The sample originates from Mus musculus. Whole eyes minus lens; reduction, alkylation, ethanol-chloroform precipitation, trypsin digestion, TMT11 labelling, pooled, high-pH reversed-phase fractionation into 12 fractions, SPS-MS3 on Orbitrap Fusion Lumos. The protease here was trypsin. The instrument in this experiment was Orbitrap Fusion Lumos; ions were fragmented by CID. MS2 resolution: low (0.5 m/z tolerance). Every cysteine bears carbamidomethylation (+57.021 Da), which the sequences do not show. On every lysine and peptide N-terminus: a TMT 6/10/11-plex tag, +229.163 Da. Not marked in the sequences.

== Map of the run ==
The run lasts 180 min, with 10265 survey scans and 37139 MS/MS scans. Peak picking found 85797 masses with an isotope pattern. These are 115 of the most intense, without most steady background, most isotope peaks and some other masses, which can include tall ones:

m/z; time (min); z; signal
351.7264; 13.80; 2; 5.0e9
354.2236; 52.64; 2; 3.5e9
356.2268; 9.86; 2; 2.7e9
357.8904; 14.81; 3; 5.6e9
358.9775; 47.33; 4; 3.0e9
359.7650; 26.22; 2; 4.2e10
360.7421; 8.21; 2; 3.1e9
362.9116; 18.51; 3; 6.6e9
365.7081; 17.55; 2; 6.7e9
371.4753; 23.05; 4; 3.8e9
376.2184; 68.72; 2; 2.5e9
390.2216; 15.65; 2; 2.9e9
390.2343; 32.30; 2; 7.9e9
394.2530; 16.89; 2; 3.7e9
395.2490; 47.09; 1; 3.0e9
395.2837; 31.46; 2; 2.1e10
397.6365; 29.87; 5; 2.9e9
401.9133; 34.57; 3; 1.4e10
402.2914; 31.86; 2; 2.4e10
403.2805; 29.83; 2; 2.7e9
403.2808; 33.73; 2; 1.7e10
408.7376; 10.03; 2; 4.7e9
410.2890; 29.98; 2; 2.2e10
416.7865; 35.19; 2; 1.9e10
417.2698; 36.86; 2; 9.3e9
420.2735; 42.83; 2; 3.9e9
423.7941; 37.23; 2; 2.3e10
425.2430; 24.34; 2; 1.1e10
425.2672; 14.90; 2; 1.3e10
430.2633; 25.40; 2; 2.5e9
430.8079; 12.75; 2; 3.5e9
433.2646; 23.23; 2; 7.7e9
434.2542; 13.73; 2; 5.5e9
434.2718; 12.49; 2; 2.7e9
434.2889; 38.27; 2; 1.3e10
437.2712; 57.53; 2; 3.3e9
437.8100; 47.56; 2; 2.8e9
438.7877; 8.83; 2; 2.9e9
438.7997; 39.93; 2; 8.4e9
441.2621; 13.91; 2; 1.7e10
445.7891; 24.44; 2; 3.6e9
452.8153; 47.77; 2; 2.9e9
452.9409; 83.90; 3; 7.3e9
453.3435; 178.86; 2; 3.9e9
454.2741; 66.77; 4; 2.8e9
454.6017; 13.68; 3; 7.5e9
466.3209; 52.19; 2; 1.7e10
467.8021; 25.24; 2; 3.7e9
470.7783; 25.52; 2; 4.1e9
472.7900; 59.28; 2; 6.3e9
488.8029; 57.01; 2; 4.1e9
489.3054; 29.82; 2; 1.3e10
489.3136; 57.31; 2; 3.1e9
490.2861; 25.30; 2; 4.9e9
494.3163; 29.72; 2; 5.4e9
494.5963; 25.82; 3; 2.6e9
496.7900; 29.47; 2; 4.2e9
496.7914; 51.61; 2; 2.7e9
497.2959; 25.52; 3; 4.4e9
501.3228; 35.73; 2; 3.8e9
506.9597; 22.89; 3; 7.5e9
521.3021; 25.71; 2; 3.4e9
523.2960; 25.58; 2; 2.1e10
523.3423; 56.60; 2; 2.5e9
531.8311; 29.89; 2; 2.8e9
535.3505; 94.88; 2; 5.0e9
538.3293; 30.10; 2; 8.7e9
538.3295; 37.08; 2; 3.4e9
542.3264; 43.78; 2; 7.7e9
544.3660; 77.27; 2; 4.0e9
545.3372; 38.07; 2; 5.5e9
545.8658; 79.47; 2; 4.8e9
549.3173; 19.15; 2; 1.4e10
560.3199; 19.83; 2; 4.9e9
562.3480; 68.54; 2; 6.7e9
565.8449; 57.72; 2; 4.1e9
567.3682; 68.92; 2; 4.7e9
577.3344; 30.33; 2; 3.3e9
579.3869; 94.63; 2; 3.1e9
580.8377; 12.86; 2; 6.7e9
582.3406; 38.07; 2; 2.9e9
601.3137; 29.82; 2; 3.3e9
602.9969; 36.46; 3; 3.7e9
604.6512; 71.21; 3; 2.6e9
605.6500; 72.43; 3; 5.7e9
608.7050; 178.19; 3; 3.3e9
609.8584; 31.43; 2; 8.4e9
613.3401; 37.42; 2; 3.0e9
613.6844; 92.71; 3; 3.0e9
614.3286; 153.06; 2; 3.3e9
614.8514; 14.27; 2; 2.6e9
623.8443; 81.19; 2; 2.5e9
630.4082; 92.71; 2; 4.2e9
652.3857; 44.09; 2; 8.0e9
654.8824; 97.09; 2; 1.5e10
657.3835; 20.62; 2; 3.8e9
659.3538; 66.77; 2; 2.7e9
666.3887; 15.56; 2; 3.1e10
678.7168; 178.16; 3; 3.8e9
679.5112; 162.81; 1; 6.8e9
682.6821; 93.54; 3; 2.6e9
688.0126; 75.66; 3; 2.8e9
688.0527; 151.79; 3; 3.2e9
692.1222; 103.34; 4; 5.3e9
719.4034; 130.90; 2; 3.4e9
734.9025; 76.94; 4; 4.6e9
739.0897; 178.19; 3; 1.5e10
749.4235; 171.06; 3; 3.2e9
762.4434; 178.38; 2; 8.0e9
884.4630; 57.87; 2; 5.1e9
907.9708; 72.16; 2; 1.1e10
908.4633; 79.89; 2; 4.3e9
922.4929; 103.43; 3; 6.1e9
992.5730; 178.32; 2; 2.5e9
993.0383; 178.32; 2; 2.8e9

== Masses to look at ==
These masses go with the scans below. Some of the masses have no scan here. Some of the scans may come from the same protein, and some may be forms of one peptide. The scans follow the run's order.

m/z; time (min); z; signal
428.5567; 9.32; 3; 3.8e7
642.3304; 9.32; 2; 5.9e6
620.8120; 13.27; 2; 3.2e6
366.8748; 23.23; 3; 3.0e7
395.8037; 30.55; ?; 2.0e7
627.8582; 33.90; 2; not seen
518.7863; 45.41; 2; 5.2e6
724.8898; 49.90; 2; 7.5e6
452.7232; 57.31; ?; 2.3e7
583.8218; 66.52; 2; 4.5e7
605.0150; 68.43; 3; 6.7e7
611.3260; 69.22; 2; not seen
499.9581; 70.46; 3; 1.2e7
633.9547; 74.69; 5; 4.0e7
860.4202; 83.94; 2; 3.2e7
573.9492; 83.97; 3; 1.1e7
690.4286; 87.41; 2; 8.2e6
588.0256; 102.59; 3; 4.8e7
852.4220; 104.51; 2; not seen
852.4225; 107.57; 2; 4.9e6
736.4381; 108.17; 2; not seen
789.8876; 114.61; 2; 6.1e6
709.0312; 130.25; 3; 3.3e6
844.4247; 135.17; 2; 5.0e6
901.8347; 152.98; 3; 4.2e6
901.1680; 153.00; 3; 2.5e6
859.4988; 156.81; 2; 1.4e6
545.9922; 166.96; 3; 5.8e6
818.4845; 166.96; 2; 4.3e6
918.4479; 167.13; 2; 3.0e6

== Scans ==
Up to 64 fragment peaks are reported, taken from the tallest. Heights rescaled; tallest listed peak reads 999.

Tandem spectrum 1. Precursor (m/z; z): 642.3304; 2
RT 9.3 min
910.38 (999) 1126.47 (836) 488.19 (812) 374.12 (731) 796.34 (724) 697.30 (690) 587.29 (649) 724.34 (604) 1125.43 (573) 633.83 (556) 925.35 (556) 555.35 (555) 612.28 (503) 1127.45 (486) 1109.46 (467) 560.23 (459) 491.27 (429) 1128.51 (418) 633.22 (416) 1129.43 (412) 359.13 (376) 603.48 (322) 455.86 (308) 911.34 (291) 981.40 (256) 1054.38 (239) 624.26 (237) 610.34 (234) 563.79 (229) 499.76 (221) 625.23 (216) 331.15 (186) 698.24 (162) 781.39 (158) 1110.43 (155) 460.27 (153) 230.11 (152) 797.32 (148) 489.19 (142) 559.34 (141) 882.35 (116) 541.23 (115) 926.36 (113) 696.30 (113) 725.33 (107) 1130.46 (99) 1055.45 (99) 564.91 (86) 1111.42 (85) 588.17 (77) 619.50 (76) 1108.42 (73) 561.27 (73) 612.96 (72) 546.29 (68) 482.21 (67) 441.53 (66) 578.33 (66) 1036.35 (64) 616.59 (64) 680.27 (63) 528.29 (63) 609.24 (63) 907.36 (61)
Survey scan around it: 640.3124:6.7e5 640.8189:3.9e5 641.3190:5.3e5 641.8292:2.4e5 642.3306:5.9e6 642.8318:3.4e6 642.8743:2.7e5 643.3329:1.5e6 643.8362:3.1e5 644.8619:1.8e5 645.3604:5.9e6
Putative peptide: EEVHGEAQR (99%)
Peaks accounted for: 331.15 is a1, 359.13 is b1, 374.12 is y3, 455.86 is b6^2, 460.27 is a2, 488.19 is b2, 489.19 is b2 13C, 491.27 is b7^2, 555.35 is b8^2, 559.34 is a3, 560.23 is y5, 561.27 is y5 13C, 587.29 is b3, 588.17 is b3 13C, 633.22 is p-H2O^2, 680.27 is y6-NH3, 696.30 is a4, 697.30 is y6, 698.24 is y6 13C, 724.34 is b4, 725.33 is b4 13C, 781.39 is b5, 796.34 is y7, 797.32 is y7 13C, 882.35 is a6, 907.36 is y8-H2O, 910.38 is b6, 911.34 is b6 13C, 925.35 is y8, 926.36 is y8 13C, 981.40 is b7, 1109.46 is b8, 1110.43 is b8 13C

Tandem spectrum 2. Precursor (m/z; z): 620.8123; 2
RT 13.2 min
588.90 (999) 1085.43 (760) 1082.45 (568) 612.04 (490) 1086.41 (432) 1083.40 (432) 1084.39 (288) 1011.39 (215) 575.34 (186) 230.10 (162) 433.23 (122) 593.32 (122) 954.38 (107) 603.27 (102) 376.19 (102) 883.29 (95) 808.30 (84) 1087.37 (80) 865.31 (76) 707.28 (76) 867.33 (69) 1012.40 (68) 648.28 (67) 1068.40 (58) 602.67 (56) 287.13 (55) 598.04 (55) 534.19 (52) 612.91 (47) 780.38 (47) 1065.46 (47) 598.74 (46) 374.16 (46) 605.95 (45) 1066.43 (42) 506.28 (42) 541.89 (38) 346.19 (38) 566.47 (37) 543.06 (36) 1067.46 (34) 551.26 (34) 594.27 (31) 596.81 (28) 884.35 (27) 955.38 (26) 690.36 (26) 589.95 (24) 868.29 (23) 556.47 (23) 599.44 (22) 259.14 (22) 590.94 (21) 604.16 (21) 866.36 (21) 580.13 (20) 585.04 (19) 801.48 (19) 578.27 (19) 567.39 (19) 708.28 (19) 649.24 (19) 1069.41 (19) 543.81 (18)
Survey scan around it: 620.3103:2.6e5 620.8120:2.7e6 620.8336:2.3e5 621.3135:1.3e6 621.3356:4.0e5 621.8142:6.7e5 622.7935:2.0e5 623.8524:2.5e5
Putative peptide: GSCNCGK (99%)
Peaks accounted for: 259.14 is a1, 287.13 is b1, 346.19 is a2, 374.16 is b2, 376.19 is y1, 433.23 is y2, 506.28 is a3, 534.19 is b3, 575.34 is y3-H2O, 593.32 is y3, 594.27 is y3 13C, 612.04 is p-H2O^2, 648.28 is b4, 649.24 is b4 13C, 690.36 is y4-NH3, 707.28 is y4, 708.28 is y4 13C, 808.30 is b5, 865.31 is b6, 866.36 is b6 13C, 867.33 is y5, 868.29 is y5 13C, 954.38 is y6, 955.38 is y6 13C

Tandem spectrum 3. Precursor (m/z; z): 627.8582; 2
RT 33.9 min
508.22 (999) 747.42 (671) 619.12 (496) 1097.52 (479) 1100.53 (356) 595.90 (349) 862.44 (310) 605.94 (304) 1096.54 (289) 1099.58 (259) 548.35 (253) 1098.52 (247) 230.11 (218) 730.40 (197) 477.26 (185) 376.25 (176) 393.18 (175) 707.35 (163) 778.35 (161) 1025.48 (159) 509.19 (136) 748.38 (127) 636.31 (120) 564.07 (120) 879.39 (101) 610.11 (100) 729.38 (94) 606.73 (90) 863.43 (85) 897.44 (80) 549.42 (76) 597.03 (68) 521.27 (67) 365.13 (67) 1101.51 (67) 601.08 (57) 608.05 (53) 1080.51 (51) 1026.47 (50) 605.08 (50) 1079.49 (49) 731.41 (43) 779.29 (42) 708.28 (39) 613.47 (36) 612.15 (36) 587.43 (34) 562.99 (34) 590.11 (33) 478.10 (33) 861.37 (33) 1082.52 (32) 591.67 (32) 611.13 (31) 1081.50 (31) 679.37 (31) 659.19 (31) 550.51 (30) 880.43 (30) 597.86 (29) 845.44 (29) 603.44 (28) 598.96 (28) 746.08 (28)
Putative peptide: YDQAATK (99%)
Peaks accounted for: 376.25 is y1, 393.18 is b1, 477.26 is y2, 478.10 is y2 13C, 508.22 is b2, 509.19 is b2 13C, 548.35 is y3, 549.42 is y3 13C, 619.12 is p-H2O^2, 636.31 is b3, 679.37 is a4, 707.35 is b4, 708.28 is b4 13C, 729.38 is y5-H2O, 730.40 is y5-NH3, 731.41 is y5-NH3 13C, 747.42 is y5, 748.38 is y5 13C, 778.35 is b5, 779.29 is b5 13C, 845.44 is y6-NH3, 861.37 is b6-H2O, 862.44 is y6, 863.43 is y6 13C, 879.39 is b6, 880.43 is b6 13C

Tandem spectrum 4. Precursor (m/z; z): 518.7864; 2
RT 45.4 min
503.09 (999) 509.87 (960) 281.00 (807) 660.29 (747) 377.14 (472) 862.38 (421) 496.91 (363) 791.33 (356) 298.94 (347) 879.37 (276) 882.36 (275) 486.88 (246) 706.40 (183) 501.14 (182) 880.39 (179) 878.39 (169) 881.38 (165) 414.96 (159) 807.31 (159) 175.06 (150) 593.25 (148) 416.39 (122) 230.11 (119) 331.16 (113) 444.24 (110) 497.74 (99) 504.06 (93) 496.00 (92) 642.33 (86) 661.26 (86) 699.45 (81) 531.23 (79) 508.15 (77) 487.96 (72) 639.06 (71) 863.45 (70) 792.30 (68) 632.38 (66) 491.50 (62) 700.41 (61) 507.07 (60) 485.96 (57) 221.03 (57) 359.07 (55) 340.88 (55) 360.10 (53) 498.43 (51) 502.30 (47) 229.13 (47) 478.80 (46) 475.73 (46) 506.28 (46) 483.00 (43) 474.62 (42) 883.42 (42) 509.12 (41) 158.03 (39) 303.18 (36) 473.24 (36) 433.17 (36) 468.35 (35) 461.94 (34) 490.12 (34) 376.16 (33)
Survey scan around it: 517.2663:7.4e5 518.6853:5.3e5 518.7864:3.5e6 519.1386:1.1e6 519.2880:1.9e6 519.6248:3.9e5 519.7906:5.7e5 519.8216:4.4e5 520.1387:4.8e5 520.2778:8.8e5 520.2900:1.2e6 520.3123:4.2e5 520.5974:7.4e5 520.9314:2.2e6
Putative peptide: TISEMAR (99%)
Peaks accounted for: 158.03 is y1-NH3, 175.06 is y1, 229.13 is y2-NH3, 303.18 is a1, 331.16 is b1, 359.07 is y3-H2O, 377.14 is y3, 416.39 is a2, 444.24 is b2, 506.28 is y4, 509.87 is p-H2O^2, 531.23 is b3, 593.25 is y5, 642.33 is b4-H2O, 660.29 is b4, 661.26 is b4 13C, 706.40 is y6, 791.33 is b5, 792.30 is b5 13C, 862.38 is b6, 863.45 is b6 13C

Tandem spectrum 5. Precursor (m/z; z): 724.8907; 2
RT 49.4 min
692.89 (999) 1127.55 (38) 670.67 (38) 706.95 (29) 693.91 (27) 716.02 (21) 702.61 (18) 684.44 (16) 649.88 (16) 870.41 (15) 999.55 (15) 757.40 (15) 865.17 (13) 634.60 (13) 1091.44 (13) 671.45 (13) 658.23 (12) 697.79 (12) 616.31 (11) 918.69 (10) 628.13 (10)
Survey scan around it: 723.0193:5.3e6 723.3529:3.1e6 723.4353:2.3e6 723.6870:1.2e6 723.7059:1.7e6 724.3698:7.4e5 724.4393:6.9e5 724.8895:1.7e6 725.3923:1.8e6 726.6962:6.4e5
Putative peptide: QATQVLQEM[+15.9949]R (90%)
Peaks accounted for: 716.02 is p-H2O^2, 757.40 is b5, 870.41 is b6, 1127.55 is b8

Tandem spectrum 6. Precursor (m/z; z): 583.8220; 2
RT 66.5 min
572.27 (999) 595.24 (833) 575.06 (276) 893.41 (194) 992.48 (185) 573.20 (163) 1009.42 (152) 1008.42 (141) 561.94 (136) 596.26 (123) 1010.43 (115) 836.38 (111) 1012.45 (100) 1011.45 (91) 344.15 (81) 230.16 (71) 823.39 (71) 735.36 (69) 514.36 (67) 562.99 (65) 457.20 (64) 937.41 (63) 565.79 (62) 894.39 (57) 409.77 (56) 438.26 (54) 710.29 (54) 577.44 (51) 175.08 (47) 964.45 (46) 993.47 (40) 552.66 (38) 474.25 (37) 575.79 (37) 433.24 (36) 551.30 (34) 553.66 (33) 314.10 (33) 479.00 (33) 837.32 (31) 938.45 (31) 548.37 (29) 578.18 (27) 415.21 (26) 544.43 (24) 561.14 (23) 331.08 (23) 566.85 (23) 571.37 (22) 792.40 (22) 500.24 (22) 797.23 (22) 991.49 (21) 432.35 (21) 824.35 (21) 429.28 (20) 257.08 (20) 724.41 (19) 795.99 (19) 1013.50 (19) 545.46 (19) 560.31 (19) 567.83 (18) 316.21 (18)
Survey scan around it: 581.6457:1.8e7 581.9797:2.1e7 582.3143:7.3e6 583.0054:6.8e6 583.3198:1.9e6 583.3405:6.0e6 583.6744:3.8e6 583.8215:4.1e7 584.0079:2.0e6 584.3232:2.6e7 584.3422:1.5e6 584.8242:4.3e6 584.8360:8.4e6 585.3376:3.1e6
Putative peptide: NLDYTGVR (99%)
Peaks accounted for: 175.08 is y1, 257.08 is y2-NH3, 314.10 is y3-NH3, 316.21 is a1, 331.08 is y3, 344.15 is b1, 415.21 is y4-NH3, 429.28 is a2, 432.35 is y4, 457.20 is b2, 572.27 is b3, 573.20 is b3 13C, 575.06 is p-H2O^2, 578.18 is y5-NH3, 595.24 is y5, 596.26 is y5 13C, 710.29 is y6, 735.36 is b4, 823.39 is y7, 824.35 is y7 13C, 836.38 is b5, 837.32 is b5 13C, 893.41 is b6, 894.39 is b6 13C, 964.45 is a7, 992.48 is b7, 993.47 is b7 13C

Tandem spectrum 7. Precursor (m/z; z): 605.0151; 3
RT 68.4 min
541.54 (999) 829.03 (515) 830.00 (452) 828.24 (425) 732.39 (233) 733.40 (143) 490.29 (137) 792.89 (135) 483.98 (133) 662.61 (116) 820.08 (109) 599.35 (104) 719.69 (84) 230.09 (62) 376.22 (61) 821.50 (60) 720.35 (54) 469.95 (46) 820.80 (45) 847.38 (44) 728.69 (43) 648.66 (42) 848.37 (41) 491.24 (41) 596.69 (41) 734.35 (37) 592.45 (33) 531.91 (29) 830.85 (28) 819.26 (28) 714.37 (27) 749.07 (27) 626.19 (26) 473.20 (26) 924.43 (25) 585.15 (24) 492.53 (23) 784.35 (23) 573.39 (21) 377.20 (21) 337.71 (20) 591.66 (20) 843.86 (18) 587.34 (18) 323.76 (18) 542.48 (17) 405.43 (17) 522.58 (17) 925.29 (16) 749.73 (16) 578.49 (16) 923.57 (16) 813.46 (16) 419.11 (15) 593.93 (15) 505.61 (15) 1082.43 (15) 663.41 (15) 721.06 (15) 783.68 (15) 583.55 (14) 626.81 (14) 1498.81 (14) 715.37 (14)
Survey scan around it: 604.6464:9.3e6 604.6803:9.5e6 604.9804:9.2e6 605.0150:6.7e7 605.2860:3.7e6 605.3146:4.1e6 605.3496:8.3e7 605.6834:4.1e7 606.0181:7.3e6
Putative peptide: SKYEDEINK (99%)
Peaks accounted for: 337.71 is b2^2, 376.22 is y1, 377.20 is y1 13C, 473.20 is y2-NH3, 483.98 is b4^2, 490.29 is y2, 491.24 is y2 13C, 541.54 is b5^2, 596.69 is b6-H2O^2, 599.35 is p-H2O^3, 662.61 is b7^2, 714.37 is y4-H2O, 715.37 is y4-H2O 13C, 719.69 is b8^2, 732.39 is y4, 733.40 is y4 13C, 749.07 is y8^2, 847.38 is y5

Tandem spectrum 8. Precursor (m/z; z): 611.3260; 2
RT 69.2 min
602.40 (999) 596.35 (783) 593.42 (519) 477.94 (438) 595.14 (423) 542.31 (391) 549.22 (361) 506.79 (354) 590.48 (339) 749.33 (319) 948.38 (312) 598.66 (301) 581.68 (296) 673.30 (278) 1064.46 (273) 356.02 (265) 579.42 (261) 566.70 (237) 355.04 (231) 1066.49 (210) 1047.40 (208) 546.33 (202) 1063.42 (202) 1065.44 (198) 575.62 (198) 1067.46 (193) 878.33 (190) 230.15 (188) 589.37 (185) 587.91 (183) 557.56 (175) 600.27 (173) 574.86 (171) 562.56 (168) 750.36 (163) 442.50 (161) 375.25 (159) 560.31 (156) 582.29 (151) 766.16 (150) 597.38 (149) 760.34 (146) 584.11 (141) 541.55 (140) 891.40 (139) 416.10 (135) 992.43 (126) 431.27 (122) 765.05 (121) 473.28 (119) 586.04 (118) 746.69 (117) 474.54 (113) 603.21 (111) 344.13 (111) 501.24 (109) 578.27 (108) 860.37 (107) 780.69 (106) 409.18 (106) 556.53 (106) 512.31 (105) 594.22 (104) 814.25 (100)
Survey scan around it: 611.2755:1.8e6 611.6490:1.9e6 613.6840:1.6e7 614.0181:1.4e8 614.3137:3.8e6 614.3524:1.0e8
Putative peptide: NSLESMGVR (98%)
Peaks accounted for: 344.13 is b1, 431.27 is b2, 549.22 is y5, 602.40 is p-H2O^2, 673.30 is b4, 760.34 is b5, 860.37 is y8-H2O, 878.33 is y8, 891.40 is b6, 948.38 is b7, 1047.40 is b8

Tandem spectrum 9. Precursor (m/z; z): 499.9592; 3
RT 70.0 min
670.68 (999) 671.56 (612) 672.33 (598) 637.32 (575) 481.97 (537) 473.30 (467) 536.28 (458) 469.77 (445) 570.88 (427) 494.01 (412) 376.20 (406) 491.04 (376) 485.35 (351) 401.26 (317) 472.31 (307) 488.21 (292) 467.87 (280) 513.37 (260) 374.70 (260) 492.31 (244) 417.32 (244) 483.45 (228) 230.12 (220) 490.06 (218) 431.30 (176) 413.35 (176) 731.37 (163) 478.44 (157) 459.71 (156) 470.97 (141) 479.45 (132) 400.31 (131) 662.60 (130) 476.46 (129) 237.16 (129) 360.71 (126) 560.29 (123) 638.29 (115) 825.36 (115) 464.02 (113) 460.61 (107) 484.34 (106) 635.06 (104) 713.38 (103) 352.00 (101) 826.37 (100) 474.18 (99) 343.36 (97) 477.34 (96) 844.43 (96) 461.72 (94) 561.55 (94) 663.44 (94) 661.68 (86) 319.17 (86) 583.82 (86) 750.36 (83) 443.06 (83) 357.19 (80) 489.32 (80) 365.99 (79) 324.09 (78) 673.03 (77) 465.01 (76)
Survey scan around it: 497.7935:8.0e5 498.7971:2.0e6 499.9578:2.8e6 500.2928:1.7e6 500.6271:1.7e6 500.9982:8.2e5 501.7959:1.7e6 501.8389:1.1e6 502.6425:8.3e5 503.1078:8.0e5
Putative peptide: RQFSITCK (99%)
Peaks accounted for: 374.70 is b4^2, 376.20 is y1, 431.30 is b5^2, 481.97 is b6^2, 494.01 is p-H2O^3, 536.28 is y2, 637.32 is y3, 638.29 is y3 13C, 750.36 is y4

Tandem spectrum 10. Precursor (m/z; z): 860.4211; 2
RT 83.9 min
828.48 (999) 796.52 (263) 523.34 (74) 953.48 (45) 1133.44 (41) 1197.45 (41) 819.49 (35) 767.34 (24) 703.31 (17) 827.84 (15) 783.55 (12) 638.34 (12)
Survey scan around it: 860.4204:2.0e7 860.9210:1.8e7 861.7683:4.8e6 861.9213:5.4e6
Putative peptide: M[+15.9949]M[+15.9949]QDSVEDFK (90%)
Peaks accounted for: 523.34 is y2, 638.34 is y3, 1197.45 is b8

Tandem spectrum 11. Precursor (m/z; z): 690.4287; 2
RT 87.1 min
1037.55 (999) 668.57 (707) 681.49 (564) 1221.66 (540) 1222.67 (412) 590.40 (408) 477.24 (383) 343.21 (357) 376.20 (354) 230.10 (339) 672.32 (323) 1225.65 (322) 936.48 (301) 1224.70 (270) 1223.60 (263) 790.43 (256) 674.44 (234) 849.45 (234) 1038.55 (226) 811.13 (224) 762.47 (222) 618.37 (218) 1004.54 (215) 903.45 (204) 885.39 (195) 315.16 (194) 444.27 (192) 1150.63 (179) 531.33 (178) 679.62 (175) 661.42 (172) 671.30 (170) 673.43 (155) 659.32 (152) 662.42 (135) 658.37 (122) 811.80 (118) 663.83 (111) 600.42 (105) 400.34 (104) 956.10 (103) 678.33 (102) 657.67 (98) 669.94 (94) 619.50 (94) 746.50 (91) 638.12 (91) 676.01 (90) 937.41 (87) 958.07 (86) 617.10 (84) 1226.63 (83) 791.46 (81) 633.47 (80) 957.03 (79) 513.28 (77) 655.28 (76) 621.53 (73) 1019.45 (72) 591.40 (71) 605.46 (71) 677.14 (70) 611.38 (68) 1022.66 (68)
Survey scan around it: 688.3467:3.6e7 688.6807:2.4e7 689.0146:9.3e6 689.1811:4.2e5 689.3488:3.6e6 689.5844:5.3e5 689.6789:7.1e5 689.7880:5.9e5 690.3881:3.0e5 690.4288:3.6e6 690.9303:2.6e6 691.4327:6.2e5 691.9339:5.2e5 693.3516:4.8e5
Putative peptide: ITSSATITK (99%)
Peaks accounted for: 315.16 is a1, 343.21 is b1, 376.20 is y1, 444.27 is b2, 477.24 is y2, 513.28 is b3-H2O, 531.33 is b3, 590.40 is y3, 591.40 is y3 13C, 618.37 is b4, 619.50 is b4 13C, 671.30 is b5-H2O, 681.49 is p-H2O^2, 762.47 is y5, 790.43 is b6, 791.46 is b6 13C, 849.45 is y6, 885.39 is b7-H2O, 903.45 is b7, 936.48 is y7, 937.41 is y7 13C, 1004.54 is b8, 1019.45 is y8-H2O, 1037.55 is y8, 1038.55 is y8 13C

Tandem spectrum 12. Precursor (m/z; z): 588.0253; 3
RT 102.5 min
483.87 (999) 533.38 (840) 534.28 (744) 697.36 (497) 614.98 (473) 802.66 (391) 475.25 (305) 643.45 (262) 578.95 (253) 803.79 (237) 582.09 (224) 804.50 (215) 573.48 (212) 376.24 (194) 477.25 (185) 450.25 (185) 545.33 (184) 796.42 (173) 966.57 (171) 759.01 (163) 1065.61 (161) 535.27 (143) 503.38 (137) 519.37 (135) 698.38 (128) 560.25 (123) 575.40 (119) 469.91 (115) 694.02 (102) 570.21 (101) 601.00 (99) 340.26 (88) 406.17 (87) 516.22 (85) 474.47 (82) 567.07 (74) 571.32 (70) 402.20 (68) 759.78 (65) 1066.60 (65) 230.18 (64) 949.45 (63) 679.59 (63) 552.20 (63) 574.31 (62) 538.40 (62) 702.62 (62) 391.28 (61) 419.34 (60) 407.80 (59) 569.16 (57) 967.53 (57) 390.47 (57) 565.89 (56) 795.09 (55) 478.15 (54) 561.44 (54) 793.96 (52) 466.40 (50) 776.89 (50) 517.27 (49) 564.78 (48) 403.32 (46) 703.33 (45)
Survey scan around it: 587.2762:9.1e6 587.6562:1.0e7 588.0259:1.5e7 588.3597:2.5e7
Putative peptide: LRPVAAEVYGTK (99%)
Peaks accounted for: 376.24 is y1, 419.34 is b6^2, 475.25 is b7-H2O^2 or b7-NH3^2, 477.25 is y2, 478.15 is y2 13C, 483.87 is b7^2, 516.22 is y3-H2O, 533.38 is b8^2, 582.09 is p-H2O^3, 614.98 is b9^2, 643.45 is b10^2, 694.02 is b11^2, 697.36 is y4, 698.38 is y4 13C, 796.42 is y5, 966.57 is b7, 967.53 is b7 13C, 1065.61 is b8, 1066.60 is b8 13C

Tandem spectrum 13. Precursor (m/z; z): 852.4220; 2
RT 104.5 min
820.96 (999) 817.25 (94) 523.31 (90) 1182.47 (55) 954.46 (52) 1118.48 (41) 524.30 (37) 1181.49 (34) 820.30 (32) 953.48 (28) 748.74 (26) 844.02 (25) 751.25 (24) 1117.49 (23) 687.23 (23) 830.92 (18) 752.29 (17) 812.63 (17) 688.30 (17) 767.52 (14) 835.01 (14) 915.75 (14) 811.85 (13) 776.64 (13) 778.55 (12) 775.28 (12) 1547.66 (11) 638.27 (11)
Putative peptide: M[+15.9949]MQDSVEDFK (55%); MM[+15.9949]QDSVEDFK (30%)
Fragments explained for the leading candidate: 523.31 is y2, 524.30 is y2 13C, 751.25 is b4, 820.30 is b5-H2O, 953.48 is y6, 1181.49 is b8

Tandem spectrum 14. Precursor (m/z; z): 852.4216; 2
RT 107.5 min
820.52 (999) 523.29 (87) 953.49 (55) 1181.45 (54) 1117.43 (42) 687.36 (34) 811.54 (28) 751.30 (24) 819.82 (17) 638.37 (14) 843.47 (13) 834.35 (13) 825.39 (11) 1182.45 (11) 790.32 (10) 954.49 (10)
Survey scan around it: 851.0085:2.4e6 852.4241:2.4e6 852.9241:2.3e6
Relative to scan 10, the neutral mass is about 16.00 Da lighter. Shared peaks include that scan's y2 and y3. Moved by the same mass: that scan's b8 to 1181.45.
Putative peptide: M[+15.9949]MQDSVEDFK (60%); MM[+15.9949]QDSVEDFK (30%)
Fragments explained for the leading candidate: 523.29 is y2, 638.37 is y3, 751.30 is b4, 953.49 is y6, 954.49 is y6 13C, 1181.45 is b8, 1182.45 is b8 13C

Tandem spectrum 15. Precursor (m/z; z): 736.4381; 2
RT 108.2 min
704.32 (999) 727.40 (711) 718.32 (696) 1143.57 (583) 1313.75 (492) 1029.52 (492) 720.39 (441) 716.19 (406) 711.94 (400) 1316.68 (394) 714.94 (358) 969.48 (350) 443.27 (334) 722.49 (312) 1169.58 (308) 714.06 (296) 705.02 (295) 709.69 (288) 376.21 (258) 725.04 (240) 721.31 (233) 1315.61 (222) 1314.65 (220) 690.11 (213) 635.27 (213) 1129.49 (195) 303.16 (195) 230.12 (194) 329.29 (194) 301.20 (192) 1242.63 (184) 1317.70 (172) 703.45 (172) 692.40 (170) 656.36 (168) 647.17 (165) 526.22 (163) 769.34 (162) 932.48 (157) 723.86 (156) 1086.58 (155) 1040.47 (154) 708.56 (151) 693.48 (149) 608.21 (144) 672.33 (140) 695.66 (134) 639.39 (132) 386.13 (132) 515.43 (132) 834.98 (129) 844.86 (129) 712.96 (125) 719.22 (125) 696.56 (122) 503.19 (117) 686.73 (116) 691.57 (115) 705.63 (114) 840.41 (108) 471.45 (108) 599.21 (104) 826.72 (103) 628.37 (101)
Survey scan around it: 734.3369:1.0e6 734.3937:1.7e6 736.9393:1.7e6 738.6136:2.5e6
Putative peptide: VGGPPLSCVK (99%)
Peaks accounted for: 301.20 is a1, 329.29 is b1, 376.21 is y1, 386.13 is b2, 443.27 is b3, 515.43 is y7^2, 635.27 is y3, 704.32 is y4-H2O, 722.49 is y4, 727.40 is p-H2O^2, 932.48 is y6, 1029.52 is y7, 1086.58 is y8, 1143.57 is y9

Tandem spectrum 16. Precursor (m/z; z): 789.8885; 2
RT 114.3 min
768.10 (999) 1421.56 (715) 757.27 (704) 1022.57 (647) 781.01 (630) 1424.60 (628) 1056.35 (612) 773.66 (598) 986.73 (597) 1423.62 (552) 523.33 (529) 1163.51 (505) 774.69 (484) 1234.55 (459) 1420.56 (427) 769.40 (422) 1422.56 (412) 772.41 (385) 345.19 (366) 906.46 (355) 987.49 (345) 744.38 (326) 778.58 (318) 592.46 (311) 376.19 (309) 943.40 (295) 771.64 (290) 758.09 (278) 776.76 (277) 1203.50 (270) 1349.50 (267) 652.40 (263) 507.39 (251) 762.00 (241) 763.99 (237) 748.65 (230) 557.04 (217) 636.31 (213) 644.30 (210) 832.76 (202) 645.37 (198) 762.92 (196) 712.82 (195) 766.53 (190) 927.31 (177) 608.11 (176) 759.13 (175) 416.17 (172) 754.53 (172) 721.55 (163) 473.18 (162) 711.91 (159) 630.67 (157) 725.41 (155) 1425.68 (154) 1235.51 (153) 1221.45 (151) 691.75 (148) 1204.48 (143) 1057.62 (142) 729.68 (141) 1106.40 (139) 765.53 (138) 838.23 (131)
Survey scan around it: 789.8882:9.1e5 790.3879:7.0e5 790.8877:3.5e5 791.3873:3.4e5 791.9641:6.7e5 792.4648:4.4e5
Putative peptide: DAGYCMEFK (99%)
Peaks accounted for: 345.19 is b1, 376.19 is y1, 416.17 is b2, 473.18 is b3, 523.33 is y2, 636.31 is b4, 652.40 is y3, 781.01 is p-H2O^2, 927.31 is b6, 943.40 is y5, 1056.35 is b7, 1106.40 is y6, 1163.51 is y7, 1203.50 is b8, 1204.48 is b8 13C, 1234.55 is y8, 1235.51 is y8 13C

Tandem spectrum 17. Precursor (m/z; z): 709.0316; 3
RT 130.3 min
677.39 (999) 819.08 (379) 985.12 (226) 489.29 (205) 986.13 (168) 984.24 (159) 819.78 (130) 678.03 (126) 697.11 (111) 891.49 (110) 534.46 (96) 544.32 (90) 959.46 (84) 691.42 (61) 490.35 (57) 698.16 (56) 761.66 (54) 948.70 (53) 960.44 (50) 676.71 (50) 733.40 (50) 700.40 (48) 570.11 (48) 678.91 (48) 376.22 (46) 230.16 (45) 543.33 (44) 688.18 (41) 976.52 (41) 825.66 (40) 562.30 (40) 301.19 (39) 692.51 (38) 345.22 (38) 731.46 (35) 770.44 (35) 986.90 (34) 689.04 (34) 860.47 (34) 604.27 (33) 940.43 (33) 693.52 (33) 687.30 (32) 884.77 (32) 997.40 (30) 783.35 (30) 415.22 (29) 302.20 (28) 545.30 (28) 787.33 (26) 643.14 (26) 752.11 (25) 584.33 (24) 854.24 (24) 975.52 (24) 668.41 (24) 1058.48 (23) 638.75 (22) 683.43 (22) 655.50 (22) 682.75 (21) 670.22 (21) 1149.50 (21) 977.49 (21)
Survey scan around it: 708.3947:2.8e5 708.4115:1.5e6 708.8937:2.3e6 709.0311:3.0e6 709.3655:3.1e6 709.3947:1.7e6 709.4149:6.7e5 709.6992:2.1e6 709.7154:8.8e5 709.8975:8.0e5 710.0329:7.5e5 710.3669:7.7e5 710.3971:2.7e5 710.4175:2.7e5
Putative peptide: DMFCAGRVPEEDLK (99%)
Peaks accounted for: 345.22 is b1, 376.22 is y1, 489.29 is y2, 490.35 is y2 13C, 534.46 is b7^2, 604.27 is y3, 697.11 is b10^2, 733.40 is y4, 783.35 is b4, 819.08 is b12^2, 854.24 is b5, 959.46 is y6, 960.44 is y6 13C, 1058.48 is y7

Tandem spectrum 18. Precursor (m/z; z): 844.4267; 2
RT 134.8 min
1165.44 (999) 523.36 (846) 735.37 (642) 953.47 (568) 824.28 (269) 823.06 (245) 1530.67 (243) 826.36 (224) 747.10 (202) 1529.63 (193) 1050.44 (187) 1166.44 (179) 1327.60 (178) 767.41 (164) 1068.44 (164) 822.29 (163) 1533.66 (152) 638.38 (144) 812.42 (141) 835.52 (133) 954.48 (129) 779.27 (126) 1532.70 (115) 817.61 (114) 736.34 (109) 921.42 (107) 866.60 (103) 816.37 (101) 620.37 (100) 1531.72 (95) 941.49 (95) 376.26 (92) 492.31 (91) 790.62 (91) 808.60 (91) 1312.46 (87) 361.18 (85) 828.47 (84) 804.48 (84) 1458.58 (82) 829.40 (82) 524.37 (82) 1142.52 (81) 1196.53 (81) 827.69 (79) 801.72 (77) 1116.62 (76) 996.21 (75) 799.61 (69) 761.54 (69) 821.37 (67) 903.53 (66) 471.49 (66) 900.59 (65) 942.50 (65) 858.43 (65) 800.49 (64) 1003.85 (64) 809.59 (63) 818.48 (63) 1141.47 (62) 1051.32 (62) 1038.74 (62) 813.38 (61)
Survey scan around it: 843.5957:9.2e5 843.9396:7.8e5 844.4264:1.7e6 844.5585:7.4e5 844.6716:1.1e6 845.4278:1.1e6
Against scan 10, the neutral mass is about 31.99 Da lighter. The peaks in common include scan 10's y2 and y3. Shifted by that mass: scan 10's b8 to 1165.44.
Putative peptide: MMQDSVEDFK (99%)
Peaks accounted for: 361.18 is b1, 376.26 is y1, 492.31 is b2, 523.36 is y2, 524.37 is y2 13C, 620.37 is b3 or y3-H2O, 638.38 is y3, 735.37 is b4, 736.34 is b4 13C, 767.41 is y4, 822.29 is b5, 835.52 is p-H2O^2, 903.53 is b6-H2O, 921.42 is b6, 953.47 is y6, 954.48 is y6 13C, 1050.44 is b7, 1051.32 is b7 13C, 1068.44 is y7, 1165.44 is b8, 1166.44 is b8 13C, 1196.53 is y8, 1312.46 is b9, 1327.60 is y9

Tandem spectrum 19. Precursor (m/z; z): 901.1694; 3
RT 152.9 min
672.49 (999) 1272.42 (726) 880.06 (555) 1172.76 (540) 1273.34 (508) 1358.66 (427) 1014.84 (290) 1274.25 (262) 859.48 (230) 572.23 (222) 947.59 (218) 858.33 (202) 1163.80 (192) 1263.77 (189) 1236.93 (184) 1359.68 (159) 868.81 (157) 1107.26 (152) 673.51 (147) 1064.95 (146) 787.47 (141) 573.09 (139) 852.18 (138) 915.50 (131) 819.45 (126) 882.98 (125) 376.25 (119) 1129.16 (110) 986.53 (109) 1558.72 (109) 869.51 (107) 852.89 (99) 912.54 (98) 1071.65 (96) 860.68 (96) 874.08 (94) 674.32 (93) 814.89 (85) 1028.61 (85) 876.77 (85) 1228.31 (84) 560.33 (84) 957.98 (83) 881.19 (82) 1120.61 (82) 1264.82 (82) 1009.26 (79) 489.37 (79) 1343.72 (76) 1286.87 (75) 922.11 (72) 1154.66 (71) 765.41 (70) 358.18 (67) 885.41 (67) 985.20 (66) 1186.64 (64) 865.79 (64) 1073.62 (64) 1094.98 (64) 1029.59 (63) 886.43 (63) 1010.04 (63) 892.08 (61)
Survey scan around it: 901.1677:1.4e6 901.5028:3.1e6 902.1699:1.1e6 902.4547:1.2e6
Putative peptide: QSQTLQASVADAEQRGELALK (99%)
Peaks accounted for: 358.18 is b1, 376.25 is y1, 489.37 is y2, 560.33 is y3, 672.49 is y10^2, 765.41 is y12^2, 787.47 is b5, 814.89 is y13^2, 858.33 is y14^2, 859.48 is y6, 860.68 is y6 13C, 915.50 is b6, 922.11 is b15^2, 957.98 is y16^2, 986.53 is b7, 1014.84 is y17^2 or b17^2, 1064.95 is y18^2, 1071.65 is b18^2, 1073.62 is b8, 1107.26 is b19^2, 1129.16 is y19^2, 1163.80 is b20^2 or y20-H2O^2, 1172.76 is y20^2 or b9, 1272.42 is y9, 1273.34 is y9 13C, 1343.72 is y10, 1358.66 is b11, 1359.68 is b11 13C, 1558.72 is b13

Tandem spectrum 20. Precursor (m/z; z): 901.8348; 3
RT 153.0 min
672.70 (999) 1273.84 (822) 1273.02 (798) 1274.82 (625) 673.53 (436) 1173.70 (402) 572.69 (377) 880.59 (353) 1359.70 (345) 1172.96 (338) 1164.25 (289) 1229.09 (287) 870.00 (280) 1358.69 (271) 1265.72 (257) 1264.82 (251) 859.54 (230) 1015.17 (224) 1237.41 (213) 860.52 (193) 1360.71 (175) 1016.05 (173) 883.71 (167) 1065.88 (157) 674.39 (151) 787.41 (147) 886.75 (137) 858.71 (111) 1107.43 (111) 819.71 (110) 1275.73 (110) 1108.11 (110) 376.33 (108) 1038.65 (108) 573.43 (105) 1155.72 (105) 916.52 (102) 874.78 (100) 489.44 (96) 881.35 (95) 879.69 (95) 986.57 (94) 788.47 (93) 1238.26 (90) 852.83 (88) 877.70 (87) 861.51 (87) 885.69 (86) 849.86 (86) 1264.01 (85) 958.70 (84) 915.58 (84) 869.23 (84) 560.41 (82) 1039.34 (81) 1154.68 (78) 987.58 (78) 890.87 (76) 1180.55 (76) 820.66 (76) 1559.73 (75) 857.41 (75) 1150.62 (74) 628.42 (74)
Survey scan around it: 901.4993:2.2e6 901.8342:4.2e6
Putative peptide: QSQTLQASVADAEQRGELALK picked at isotope +2 (85%); QSQTLQ[+0.9840]ASVADAEQRGELALK picked at isotope +1 (5%); QSQTLQASVADAEQ[+0.9840]RGELALK picked at isotope +1 (5%)
Fragments explained for the leading candidate: 376.33 is y1, 489.44 is y2, 560.41 is y3, 572.69 is y8^2 or y14^3, 573.43 is b3, 672.70 is y10^2, 787.41 is b5, 788.47 is b5 13C, 858.71 is y14^2, 859.54 is y6, 915.58 is b6, 986.57 is b7, 1107.43 is b19^2, 1172.96 is y20^2, 1273.02 is y9, 1358.69 is b11

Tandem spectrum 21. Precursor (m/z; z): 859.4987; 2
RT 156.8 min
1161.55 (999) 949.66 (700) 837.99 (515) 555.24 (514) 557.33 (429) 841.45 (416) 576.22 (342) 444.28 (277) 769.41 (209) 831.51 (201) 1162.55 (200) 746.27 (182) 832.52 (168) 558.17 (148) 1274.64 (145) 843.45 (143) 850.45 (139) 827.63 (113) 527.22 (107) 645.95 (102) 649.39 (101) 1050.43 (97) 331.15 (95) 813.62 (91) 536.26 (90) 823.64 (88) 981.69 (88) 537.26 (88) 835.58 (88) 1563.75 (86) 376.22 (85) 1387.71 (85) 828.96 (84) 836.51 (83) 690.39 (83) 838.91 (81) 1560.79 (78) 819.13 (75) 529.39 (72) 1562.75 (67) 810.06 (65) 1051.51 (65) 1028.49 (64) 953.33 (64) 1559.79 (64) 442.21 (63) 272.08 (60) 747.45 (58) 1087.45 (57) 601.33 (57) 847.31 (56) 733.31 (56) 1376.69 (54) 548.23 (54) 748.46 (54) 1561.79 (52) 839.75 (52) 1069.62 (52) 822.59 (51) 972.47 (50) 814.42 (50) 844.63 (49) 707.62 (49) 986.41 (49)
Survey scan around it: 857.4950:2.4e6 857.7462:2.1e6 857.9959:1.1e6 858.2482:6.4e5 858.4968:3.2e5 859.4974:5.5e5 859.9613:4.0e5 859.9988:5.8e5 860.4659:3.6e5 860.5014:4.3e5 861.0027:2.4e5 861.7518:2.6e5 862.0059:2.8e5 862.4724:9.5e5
Putative peptide: TLLPDNSVLCK (99%)
Peaks accounted for: 331.15 is b1, 376.22 is y1, 444.28 is b2, 529.39 is a3, 536.26 is y2, 557.33 is b3, 558.17 is b3 13C, 649.39 is y3, 748.46 is y4, 769.41 is b5, 835.58 is y5, 850.45 is p-H2O^2, 949.66 is y6, 953.33 is b7-NH3, 1069.62 is b8, 1161.55 is y8, 1162.55 is y8 13C, 1274.64 is y9, 1387.71 is y10

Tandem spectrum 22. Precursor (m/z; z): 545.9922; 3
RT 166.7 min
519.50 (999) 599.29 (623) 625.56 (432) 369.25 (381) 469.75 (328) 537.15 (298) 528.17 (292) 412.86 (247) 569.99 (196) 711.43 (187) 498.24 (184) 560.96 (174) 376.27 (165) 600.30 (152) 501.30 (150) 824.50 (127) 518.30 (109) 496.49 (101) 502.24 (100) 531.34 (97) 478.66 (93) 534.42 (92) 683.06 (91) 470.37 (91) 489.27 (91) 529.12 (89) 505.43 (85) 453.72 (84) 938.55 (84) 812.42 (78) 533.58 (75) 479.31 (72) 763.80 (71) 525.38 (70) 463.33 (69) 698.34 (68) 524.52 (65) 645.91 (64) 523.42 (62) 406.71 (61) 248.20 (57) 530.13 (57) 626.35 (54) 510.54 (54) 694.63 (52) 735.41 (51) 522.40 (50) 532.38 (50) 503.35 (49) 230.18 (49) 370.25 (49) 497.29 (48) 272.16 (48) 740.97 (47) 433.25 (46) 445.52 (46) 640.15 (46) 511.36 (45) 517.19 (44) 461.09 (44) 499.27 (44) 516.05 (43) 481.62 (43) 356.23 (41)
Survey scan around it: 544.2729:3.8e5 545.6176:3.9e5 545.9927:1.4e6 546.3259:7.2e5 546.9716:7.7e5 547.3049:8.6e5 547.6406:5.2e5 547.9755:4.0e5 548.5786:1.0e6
Putative peptide: SLAPLINVTEPPR (99%)
Peaks accounted for: 272.16 is y2, 369.25 is y3, 370.25 is y3 13C, 406.71 is y7^2, 412.86 is b6^2, 463.33 is y8^2, 469.75 is b7^2, 498.24 is y4, 499.27 is y4 13C, 501.30 is b3, 519.50 is b8^2, 560.96 is b9-H2O^2, 569.99 is b9^2, 599.29 is y5, 600.30 is y5 13C, 625.56 is b10-H2O^2, 683.06 is b11^2, 698.34 is y6, 711.43 is b5, 812.42 is y7, 824.50 is b6, 938.55 is b7

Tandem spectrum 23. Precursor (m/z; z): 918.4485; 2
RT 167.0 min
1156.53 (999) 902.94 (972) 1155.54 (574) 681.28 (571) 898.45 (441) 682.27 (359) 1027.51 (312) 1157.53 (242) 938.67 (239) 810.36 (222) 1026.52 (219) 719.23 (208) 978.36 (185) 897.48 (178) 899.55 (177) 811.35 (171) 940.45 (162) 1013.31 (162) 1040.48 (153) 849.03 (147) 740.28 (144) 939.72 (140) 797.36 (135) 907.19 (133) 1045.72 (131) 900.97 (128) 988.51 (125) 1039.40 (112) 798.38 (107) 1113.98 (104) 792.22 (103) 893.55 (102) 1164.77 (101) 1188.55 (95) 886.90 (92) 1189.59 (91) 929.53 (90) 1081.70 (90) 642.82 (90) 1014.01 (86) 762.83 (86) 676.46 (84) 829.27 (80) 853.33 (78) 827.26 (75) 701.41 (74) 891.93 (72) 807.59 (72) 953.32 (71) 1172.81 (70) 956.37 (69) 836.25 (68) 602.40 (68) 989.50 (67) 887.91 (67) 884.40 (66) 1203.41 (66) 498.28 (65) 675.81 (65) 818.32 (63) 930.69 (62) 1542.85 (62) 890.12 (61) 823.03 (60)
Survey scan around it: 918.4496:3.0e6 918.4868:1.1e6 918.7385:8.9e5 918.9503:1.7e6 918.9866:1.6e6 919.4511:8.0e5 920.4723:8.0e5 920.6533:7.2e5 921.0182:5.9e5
Putative peptide: YQLYTGAEPTTSEF (50%)
Peaks accounted for: 681.28 is y6, 797.36 is b4, 810.36 is y7, 898.45 is b5, 899.55 is b5 13C, 1026.52 is b7, 1039.40 is y10, 1155.54 is b8

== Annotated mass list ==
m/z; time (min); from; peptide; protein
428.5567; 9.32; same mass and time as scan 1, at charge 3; EEVHGEAQR; Ecpas
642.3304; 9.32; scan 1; EEVHGEAQR; Ecpas
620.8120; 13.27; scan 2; GSCNCGK; Itgb2
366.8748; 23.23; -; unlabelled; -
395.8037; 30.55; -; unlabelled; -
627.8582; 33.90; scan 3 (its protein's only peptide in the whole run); YDQAATK; Aipl1 (rests on one peptide)
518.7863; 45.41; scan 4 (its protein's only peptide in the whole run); TISEMAR; Steap3 (rests on one peptide)
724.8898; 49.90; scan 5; QATQVLQEM[+15.9949]R; Plekho2
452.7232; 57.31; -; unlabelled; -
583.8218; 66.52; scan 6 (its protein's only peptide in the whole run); NLDYTGVR; Fbn2 (rests on one peptide)
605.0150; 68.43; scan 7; SKYEDEINK; Krt6a (or a close relative)
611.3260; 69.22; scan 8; NSLESMGVR; Ecpas
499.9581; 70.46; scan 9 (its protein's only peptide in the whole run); RQFSITCK; Cr1l (rests on one peptide)
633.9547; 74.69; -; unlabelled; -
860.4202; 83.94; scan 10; M[+15.9949]M[+15.9949]QDSVEDFK; Krt4 (or a close relative)
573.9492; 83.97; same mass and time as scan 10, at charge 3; M[+15.9949]M[+15.9949]QDSVEDFK; Krt4 (or a close relative)
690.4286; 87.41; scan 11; ITSSATITK; Krt4 (or a close relative)
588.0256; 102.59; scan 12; LRPVAAEVYGTK; Ltf
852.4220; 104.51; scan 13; M[+15.9949]MQDSVEDFK (site uncertain); Krt4 (or a close relative)
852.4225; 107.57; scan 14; M[+15.9949]MQDSVEDFK (site uncertain); Krt4 (or a close relative)
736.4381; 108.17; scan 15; VGGPPLSCVK; Ltf
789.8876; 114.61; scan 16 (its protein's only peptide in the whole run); DAGYCMEFK; Sbspon (rests on one peptide)
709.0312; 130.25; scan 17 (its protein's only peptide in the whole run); DMFCAGRVPEEDLK; Cct7 (rests on one peptide)
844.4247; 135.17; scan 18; MMQDSVEDFK; Krt4 (or a close relative)
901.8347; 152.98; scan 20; QSQTLQASVADAEQRGELALK picked at isotope +2; Krt4 (or a close relative)
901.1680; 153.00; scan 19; QSQTLQASVADAEQRGELALK; Krt4 (or a close relative)
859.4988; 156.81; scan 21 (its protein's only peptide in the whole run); TLLPDNSVLCK; Osmr (rests on one peptide)
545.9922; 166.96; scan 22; SLAPLINVTEPPR; Srl (or a close relative)
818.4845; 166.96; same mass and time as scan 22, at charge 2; SLAPLINVTEPPR; Srl (or a close relative)
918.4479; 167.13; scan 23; YQLYTGAEPTTSEF (only a guess); Srl (or a close relative), if the peptide is right

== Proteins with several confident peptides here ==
- Scans 1 and 8: 2 peptides of Proteasome adapter and scaffold protein ECM29 (Ecpas, Q6PDI5). These scans cover residues 523-531 and 1660-1668 of its 1840 residues.
- Scans 10, 11, 13, 14, 18, 19 and 20: 3 peptides of Keratin, type II cytoskeletal 4 (Krt4, P07744). These scans cover residues 224-233, 384-404 and 513-521 of its 525 residues.
- Scans 12 and 15: 2 peptides of Lactotransferrin (Ltf, P08071). These scans cover residues 47-56 and 92-103 of its 707 residues.